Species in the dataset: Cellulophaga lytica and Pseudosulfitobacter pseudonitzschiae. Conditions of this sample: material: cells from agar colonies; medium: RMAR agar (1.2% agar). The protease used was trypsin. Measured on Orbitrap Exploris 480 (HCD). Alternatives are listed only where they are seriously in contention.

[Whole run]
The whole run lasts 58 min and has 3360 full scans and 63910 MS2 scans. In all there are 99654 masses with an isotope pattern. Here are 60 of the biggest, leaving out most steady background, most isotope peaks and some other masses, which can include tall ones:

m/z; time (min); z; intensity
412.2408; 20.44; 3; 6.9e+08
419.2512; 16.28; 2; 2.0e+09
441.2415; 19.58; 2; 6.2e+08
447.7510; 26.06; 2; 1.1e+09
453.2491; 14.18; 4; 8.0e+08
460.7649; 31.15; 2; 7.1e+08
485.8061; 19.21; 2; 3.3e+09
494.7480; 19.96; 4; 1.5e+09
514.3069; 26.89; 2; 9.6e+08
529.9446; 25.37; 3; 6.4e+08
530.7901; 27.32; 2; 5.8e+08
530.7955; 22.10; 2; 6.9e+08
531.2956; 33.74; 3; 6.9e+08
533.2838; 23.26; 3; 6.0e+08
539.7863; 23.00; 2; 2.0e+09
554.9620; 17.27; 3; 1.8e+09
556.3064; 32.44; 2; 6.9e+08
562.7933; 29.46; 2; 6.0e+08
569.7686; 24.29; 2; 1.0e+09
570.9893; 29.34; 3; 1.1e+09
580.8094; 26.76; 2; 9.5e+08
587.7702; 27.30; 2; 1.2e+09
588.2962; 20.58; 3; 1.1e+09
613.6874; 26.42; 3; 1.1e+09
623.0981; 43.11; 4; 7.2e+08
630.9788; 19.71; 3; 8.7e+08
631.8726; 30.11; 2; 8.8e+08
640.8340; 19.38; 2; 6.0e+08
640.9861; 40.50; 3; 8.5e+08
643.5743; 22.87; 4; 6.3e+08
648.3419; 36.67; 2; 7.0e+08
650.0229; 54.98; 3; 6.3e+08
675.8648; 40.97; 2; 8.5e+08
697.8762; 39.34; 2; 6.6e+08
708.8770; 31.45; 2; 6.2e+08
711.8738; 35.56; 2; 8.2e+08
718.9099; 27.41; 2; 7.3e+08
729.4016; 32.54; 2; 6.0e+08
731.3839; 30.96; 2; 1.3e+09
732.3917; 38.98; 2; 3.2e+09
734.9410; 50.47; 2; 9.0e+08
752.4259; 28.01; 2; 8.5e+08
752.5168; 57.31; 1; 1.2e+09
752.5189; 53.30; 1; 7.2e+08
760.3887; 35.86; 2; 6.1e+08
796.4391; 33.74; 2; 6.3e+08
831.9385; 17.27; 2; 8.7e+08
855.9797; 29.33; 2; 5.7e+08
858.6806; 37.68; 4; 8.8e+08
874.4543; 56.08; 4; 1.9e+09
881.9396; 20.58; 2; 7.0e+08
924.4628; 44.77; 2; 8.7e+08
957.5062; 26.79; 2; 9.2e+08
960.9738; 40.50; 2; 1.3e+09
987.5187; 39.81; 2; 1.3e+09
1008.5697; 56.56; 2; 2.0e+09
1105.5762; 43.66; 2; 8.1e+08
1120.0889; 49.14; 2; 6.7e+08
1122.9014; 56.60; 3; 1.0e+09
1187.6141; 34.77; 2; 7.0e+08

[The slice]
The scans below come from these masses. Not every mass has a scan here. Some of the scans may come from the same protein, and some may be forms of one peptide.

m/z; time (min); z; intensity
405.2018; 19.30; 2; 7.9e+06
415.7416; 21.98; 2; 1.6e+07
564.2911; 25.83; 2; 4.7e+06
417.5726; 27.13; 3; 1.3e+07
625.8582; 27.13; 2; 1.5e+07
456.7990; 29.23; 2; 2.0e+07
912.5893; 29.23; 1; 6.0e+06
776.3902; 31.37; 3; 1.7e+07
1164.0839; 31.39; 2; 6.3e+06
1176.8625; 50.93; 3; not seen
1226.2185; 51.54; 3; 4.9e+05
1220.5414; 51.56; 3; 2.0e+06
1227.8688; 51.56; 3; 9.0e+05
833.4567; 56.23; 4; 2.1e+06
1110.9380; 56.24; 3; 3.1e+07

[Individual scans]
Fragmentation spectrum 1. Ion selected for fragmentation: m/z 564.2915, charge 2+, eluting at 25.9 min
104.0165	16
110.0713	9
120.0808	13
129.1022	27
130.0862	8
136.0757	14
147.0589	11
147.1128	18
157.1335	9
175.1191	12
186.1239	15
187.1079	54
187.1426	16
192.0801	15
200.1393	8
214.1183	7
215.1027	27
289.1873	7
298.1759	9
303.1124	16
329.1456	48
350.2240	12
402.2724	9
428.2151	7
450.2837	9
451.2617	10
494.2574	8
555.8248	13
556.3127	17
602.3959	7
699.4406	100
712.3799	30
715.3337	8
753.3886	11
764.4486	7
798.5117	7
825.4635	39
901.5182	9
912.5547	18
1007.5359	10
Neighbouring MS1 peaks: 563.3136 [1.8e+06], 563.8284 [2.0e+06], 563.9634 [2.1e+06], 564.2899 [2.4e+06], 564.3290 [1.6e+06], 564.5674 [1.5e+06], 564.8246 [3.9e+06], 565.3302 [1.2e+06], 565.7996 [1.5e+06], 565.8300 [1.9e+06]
Call: C[+71.0371]QIFDFKR (probable)
Protein: DNA polymerase III subunit gamma/tau (dnaX, F0RIP5)
Fragment assignments:
175.1191,y1
450.2837,y3
712.3799,y5
825.4635,y6
303.1124,b2
147.0589,a1
120.0808,imm F
Another precursor seems to contribute: DVNVPTVIAAK, 2+, precursor 563.83. Ions: y1 147.1128, b2 215.1027, y3 289.1873, b3 329.1456, y4 402.2724, b4 428.2151, y7 699.4406, y8 798.5117, y9 912.5547

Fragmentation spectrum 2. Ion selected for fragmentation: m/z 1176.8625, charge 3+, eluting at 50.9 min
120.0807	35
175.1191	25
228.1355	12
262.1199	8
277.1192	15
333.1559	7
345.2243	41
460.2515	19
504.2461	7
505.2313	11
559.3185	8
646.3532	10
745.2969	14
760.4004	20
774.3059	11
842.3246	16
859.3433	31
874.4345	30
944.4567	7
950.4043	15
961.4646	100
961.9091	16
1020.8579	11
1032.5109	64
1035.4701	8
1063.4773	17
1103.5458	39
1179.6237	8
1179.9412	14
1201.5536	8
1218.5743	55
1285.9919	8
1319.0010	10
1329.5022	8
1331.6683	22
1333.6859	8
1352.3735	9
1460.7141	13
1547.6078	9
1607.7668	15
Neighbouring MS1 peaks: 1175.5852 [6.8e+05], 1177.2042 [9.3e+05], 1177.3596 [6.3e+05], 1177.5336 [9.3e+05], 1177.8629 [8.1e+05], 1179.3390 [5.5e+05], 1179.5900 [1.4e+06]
Call: INSDGEENPEEDFAFNIFELDAASNNSVDGIR (secure)
Protein: DNA polymerase III subunit gamma/tau (dnaX, F0RIP5)
Fragment assignments:
175.1191,y1
345.2243,y3
460.2515,y4
559.3185,y5
646.3532,y6
760.4004,y7
874.4345,y8
961.4646,y9
1032.5109,y10
1103.5458,y11
1218.5743,y12
1331.6683,y13
1460.7141,y14
1607.7668,y15
228.1355,b2
745.2969,b7
859.3433,b8
1329.5022,b12
1547.6078,b14
944.4567,y9-NH3
1201.5536,y12-NH3
842.3246,b8-NH3
262.1199,int(FN)
277.1192,int(FE)
333.1559,int(AFN)
504.2461,int(NIFE)
505.2313,int(FELD)
120.0807,imm F

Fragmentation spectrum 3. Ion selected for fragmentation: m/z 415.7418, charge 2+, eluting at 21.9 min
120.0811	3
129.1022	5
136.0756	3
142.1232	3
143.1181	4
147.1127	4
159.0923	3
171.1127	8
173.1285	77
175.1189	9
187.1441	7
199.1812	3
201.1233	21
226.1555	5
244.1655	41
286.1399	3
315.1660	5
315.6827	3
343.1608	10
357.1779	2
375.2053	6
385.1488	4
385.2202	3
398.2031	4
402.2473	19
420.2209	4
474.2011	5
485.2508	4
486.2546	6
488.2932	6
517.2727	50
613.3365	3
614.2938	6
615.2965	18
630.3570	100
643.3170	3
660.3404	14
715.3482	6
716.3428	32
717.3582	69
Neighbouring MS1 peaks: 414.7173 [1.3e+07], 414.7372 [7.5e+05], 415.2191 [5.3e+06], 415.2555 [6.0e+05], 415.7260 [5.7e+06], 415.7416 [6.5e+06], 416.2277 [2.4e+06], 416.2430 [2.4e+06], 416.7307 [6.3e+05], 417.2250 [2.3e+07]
Call: SLIDQVR (favoured)
Protein: DNA polymerase III subunit gamma/tau (dnaX, F0RIP5), if the peptide is right
Fragment assignments:
175.1189,y1
402.2473,y3
517.2727,y4
630.3570,y5
315.6827,y5^2
201.1233,b2
385.2202,y3-NH3
613.3365,y5-NH3
173.1285,a2
357.1779,int(IDQ)
Another precursor seems to contribute: LGGDLMPK, 2+, precursor 415.73. Ions: y1 147.1127, b2 171.1127, y2 244.1655, b4 343.1608, y3 375.2053, y4 488.2932, y6 660.3404, y7 717.3582

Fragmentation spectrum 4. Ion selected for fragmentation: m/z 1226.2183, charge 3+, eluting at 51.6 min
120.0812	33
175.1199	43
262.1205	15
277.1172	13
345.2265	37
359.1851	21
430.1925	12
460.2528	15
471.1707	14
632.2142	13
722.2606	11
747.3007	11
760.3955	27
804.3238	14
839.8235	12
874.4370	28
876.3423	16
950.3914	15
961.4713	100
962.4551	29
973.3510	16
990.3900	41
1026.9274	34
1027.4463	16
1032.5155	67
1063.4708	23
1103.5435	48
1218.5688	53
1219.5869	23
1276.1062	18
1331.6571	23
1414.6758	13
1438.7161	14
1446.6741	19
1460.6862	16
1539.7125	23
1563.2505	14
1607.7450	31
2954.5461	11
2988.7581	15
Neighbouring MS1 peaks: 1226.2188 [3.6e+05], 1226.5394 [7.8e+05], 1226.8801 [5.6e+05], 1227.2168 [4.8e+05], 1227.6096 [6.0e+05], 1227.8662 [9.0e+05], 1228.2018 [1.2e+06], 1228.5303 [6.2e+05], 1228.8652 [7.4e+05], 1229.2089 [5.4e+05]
Call: MINSDGEENP(ox)EEDFAFNIFELDAASNNSVDGIR at M+1 (probable)
Protein: DNA polymerase III subunit gamma/tau (dnaX, F0RIP5)
Fragment assignments:
175.1199,y1
345.2265,y3
460.2528,y4
760.3955,y7
874.4370,y8
961.4713,y9
1032.5155,y10
1103.5435,y11
1218.5688,y12
1331.6571,y13
1460.6862,y14
1607.7450,y15
747.3007,b7
876.3423,b8
990.3900,b9
973.3510,b9-NH3
262.1205,int(FN)
277.1172,int(FE)
430.1925,int(INSD)
120.0812,imm F

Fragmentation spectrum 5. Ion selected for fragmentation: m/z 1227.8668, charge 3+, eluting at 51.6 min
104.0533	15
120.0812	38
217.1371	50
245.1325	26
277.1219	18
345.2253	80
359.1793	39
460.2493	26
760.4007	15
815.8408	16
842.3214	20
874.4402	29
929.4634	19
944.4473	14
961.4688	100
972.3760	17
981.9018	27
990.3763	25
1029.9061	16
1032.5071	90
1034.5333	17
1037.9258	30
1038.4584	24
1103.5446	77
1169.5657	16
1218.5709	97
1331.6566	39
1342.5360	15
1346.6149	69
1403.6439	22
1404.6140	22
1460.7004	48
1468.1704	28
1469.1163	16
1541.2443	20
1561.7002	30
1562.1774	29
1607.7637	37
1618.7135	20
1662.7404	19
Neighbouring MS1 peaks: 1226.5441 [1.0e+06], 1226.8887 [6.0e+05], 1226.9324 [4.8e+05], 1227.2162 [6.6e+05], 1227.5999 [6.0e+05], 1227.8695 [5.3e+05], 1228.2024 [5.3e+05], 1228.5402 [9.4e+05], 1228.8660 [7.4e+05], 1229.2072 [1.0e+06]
Compared with scan 2, this peptide measures about 153.01 Da heavier. Recurring here: scan 2's y8, y9, y10, y11, y12, y13, y14 and y15.
Call: MINSDGEENPEEDFAFNIFELDAASNNSVDGIR with a sodium ion in place of a proton (+21.982 Da); the site is not settled (probable)
Protein: DNA polymerase III subunit gamma/tau (dnaX, F0RIP5)
Fragment assignments:
345.2253,y3
460.2493,y4
760.4007,y7
874.4402,y8
961.4688,y9
1032.5071,y10
1103.5446,y11
1218.5709,y12
1331.6566,y13
1460.7004,y14
1607.7637,y15
1346.6149,y24^2
1403.6439,y25^2
1468.1704,y26^2
1618.7135,y29^2
245.1325,b2
359.1793,b3
990.3763,b9
944.4473,y9-NH3
972.3760,b9-H2O
217.1371,a2
104.0533,imm M
120.0812,imm F

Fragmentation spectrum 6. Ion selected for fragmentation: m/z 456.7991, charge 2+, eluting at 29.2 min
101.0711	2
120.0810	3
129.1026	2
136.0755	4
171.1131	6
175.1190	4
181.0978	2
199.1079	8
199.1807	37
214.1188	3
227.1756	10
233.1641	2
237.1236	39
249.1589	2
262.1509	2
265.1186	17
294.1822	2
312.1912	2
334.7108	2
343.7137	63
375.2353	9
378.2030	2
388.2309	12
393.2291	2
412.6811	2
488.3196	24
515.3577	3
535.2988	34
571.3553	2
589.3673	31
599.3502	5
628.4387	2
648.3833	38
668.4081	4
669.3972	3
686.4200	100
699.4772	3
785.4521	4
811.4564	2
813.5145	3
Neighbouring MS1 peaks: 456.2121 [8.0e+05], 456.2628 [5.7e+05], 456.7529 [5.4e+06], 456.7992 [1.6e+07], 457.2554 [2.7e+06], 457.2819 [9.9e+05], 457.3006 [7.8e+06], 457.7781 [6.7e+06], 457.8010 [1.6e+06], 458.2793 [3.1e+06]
Call: IIPTILSR (secure)
Protein: DNA polymerase III subunit gamma/tau (dnaX, F0RIP5)
Fragment assignments:
175.1190,y1
262.1509,y2
375.2353,y3
488.3196,y4
589.3673,y5
686.4200,y6
343.7137,y6^2
227.1756,b2
571.3553,y5-H2O
668.4081,y6-H2O
669.3972,y6-NH3
334.7108,y6-H2O^2
199.1807,a2
171.1131,int(PT-CO)
181.0978,int(PT-H2O)
199.1079,int(PT)
294.1822,int(IPT-H2O)
312.1912,int(IPT)

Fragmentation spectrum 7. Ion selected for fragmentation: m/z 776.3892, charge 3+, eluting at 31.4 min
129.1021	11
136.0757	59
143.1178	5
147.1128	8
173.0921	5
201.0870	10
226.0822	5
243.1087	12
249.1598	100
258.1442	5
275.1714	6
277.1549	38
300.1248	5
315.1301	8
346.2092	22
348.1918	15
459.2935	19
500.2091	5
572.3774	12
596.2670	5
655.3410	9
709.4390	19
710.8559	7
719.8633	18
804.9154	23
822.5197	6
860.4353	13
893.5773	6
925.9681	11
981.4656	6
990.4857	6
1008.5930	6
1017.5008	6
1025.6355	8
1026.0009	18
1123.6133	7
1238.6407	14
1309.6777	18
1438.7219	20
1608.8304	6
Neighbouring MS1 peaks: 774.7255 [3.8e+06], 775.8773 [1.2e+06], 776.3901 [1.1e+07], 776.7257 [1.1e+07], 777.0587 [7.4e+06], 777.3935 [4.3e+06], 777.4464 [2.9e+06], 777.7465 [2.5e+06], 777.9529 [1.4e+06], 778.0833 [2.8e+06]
Call: YIAENQGIEADDDALHIIAQK (secure)
Protein: DNA polymerase III subunit gamma/tau (dnaX, F0RIP5)
Fragment assignments:
147.1128,y1
275.1714,y2
346.2092,y3
459.2935,y4
572.3774,y5
709.4390,y6
822.5197,y7
1008.5930,y9
1123.6133,y10
1238.6407,y11
1309.6777,y12
655.3410,y12^2
1438.7219,y13
719.8633,y13^2
1608.8304,y15
804.9154,y15^2
925.9681,y17^2
990.4857,y18^2
1026.0009,y19^2
277.1549,b2
348.1918,b3
129.1021,y1-H2O
258.1442,y2-NH3
710.8559,y13-H2O^2
860.4353,y16-NH3^2
1017.5008,y19-NH3^2
249.1598,a2
173.0921,int(AE-CO)
201.0870,int(AE)
243.1087,int(NQ)
315.1301,int(AEN)
136.0757,imm Y

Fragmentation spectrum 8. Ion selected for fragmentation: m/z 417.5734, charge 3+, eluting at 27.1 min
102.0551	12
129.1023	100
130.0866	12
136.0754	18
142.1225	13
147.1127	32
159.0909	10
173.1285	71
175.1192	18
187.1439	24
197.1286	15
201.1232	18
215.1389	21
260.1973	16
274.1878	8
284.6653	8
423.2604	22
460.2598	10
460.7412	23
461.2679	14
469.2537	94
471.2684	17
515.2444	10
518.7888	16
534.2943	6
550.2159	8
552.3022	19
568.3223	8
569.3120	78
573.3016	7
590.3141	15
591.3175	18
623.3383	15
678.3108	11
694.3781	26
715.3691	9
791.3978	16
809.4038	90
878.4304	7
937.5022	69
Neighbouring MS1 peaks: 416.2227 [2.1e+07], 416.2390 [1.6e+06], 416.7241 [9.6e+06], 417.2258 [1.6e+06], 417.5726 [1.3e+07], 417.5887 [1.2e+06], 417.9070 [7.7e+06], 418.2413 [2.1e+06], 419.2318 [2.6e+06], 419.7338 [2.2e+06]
Call: ITVKDAAEYLK (secure)
Protein: DNA polymerase III subunit gamma/tau (dnaX, F0RIP5)
Fragment assignments:
147.1127,y1
260.1973,y2
423.2604,y3
552.3022,y4
623.3383,y5
694.3781,y6
809.4038,y7
937.5022,y8
469.2537,y8^2
518.7888,y9^2
569.3120,y10^2
215.1389,b2
129.1023,y1-H2O
130.0866,y1-NH3
534.2943,y4-H2O
791.3978,y7-H2O
460.7412,y8-NH3^2
197.1286,b2-H2O
187.1439,a2
173.1285,int(TV-CO)
201.1232,int(TV)
102.0551,imm E
136.0754,imm Y

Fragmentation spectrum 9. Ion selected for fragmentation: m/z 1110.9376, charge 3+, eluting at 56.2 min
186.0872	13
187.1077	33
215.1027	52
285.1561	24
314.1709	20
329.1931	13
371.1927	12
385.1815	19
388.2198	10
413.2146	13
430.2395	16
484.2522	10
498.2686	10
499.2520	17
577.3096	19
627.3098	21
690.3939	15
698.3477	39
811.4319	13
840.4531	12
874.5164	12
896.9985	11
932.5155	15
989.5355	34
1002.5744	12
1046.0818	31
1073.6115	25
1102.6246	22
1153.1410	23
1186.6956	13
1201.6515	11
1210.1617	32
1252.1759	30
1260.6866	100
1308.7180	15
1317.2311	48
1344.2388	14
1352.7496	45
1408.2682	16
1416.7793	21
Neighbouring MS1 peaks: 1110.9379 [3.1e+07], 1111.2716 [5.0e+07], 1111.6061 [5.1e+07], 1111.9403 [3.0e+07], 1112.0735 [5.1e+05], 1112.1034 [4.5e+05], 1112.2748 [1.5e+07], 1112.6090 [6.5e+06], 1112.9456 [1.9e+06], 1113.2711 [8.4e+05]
Call: DVVGQQAITNTLLNAIQNNHLAQALLFTGPR (secure)
Protein: DNA polymerase III subunit gamma/tau (dnaX, F0RIP5)
Fragment assignments:
329.1931,y3
430.2395,y4
577.3096,y5
690.3939,y6
874.5164,y8
1002.5744,y9
1073.6115,y10
1186.6956,y11
840.4531,y15^2
896.9985,y16^2
932.5155,y17^2
989.5355,y18^2
1046.0818,y19^2
1102.6246,y20^2
1153.1410,y21^2
1210.1617,y22^2
1260.6866,y23^2
1317.2311,y24^2
1352.7496,y25^2
1416.7793,y26^2
215.1027,b2
314.1709,b3
371.1927,b4
499.2520,b5
627.3098,b6
698.3477,b7
811.4319,b8
413.2146,y4-NH3
1201.6515,y22-NH3^2
1252.1759,y23-NH3^2
1308.7180,y24-NH3^2
1344.2388,y25-NH3^2
1408.2682,y26-NH3^2
187.1077,a2
186.0872,int(GQ)
285.1561,int(VGQ)
385.1815,int(GQQA)

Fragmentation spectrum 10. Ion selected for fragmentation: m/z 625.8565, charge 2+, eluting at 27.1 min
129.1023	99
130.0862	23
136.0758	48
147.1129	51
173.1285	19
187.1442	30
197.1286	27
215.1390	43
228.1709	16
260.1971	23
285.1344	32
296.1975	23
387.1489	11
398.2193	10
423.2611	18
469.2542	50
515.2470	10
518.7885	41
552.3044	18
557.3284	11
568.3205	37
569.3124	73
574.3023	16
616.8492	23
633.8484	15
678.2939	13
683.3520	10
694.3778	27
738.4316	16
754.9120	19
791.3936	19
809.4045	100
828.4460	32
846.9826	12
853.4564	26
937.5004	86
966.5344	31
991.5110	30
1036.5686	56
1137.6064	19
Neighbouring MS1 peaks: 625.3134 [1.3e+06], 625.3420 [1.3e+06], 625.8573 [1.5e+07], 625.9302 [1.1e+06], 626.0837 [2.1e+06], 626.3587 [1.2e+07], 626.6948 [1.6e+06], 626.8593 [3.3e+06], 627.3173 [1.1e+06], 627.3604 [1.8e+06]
Same neutral mass as scan 8, in a different charge state and at about the same time. Shared peaks include scan 8's y3, y4, y6, y7, y8, y8^2, y9^2 and y10^2.
Call: ITVKDAAEYLK (secure)
Protein: DNA polymerase III subunit gamma/tau (dnaX, F0RIP5)
Fragment assignments:
147.1129,y1
260.1971,y2
423.2611,y3
552.3044,y4
694.3778,y6
809.4045,y7
937.5004,y8
469.2542,y8^2
1036.5686,y9
518.7885,y9^2
1137.6064,y10
569.3124,y10^2
215.1390,b2
557.3284,b5
828.4460,b8
991.5110,b9
129.1023,y1-H2O
130.0862,y1-NH3
791.3936,y7-H2O
197.1286,b2-H2O
296.1975,b3-H2O
187.1442,a2
616.8492,prec-H2O^2
228.1709,int(VK)
387.1489,int(DAAE)
136.0758,imm Y

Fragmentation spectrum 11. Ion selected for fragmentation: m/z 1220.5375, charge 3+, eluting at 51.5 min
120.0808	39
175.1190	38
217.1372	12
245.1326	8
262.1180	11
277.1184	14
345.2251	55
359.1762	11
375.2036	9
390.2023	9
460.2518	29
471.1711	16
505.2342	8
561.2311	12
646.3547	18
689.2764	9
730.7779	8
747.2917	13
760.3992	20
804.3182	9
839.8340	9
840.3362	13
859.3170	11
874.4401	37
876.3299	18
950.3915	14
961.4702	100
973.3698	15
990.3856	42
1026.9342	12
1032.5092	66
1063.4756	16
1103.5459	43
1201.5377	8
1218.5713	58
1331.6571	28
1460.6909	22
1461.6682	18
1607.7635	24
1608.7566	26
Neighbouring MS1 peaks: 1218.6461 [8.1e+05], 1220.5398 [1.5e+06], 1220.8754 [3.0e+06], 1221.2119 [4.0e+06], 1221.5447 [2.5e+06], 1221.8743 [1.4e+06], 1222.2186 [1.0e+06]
Against scan 5, the neutral mass is about 21.99 Da lighter. Shared peaks include that scan's y8, y9, y10, y11, y12, y13, y14 and y15.
Call: MINSDGEENPEEDFAFNIFELDAASNNSVDGIR (probable)
Protein: DNA polymerase III subunit gamma/tau (dnaX, F0RIP5)
Fragment assignments:
175.1190,y1
345.2251,y3
460.2518,y4
646.3547,y6
760.3992,y7
874.4401,y8
961.4702,y9
1032.5092,y10
1103.5459,y11
1218.5713,y12
1331.6571,y13
1460.6909,y14
1607.7635,y15
245.1326,b2
359.1762,b3
561.2311,b5
747.2917,b7
990.3856,b9
1201.5377,y12-NH3
859.3170,b8-NH3
217.1372,a2
262.1180,int(FN)
277.1184,int(FE)
375.2036,int(FNI)
390.2023,int(IFE)
471.1711,int(PEED)
689.2764,int(PEEDFA)
120.0808,imm F
1608.7566,y15 iso1

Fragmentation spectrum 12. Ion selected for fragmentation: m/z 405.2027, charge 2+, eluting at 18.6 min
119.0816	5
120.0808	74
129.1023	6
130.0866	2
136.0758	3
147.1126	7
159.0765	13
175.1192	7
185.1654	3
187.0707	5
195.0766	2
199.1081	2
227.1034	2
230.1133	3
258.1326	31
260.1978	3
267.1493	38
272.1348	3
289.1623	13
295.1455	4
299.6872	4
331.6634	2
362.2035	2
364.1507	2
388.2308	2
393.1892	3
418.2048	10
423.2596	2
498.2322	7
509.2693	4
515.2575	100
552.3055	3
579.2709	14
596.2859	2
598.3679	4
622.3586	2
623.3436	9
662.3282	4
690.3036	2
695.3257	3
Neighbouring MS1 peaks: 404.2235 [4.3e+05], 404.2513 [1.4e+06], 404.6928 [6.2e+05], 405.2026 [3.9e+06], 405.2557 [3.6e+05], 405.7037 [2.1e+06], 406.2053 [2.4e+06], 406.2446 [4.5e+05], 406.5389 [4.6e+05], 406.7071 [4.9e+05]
Relative to scan 8, this peptide measures about 441.31 Da lighter. Recurring here: scan 8's y1, y2, y3, y4 and y5.
Call: DAAEYLK (probable)
Protein: DNA polymerase III subunit gamma/tau (dnaX, F0RIP5)
Fragment assignments:
147.1126,y1
260.1978,y2
423.2596,y3
552.3055,y4
623.3436,y5
187.0707,b2
129.1023,y1-H2O
130.0866,y1-NH3
159.0765,a2
230.1133,a3
136.0758,imm Y

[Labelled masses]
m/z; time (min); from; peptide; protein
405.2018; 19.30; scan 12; DAAEYLK; dnaX
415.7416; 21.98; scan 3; SLIDQVR (uncertain); dnaX, if the peptide is right
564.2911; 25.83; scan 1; C[+71.0371]QIFDFKR; dnaX
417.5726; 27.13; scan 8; ITVKDAAEYLK; dnaX
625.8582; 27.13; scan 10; ITVKDAAEYLK; dnaX
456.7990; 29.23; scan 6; IIPTILSR; dnaX
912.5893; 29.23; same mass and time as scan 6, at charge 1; IIPTILSR; dnaX
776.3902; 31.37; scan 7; YIAENQGIEADDDALHIIAQK; dnaX
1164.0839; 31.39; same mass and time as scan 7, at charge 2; YIAENQGIEADDDALHIIAQK; dnaX
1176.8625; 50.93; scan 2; INSDGEENPEEDFAFNIFELDAASNNSVDGIR; dnaX
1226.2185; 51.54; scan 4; MINSDGEENP(ox)EEDFAFNIFELDAASNNSVDGIR at M+1; dnaX
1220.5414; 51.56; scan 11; MINSDGEENPEEDFAFNIFELDAASNNSVDGIR; dnaX
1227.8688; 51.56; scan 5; MINSDGEENPEEDFAFNIFELDAASNNSVDGIR, carrying a sodium ion in place of a proton (+21.982 Da) at an undetermined site; dnaX
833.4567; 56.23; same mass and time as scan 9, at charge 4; DVVGQQAITNTLLNAIQNNHLAQALLFTGPR; dnaX
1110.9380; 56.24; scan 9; DVVGQQAITNTLLNAIQNNHLAQALLFTGPR; dnaX

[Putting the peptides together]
- Scans 1, 2, 4, 5, 6, 7, 8, 9, 10, 11 and 12: 8 peptides of DNA polymerase III subunit gamma/tau (dnaX, F0RIP5). These scans cover residues 18-48, 62-94 and 151-198 of its 599 residues. Scan 3 may belong here too.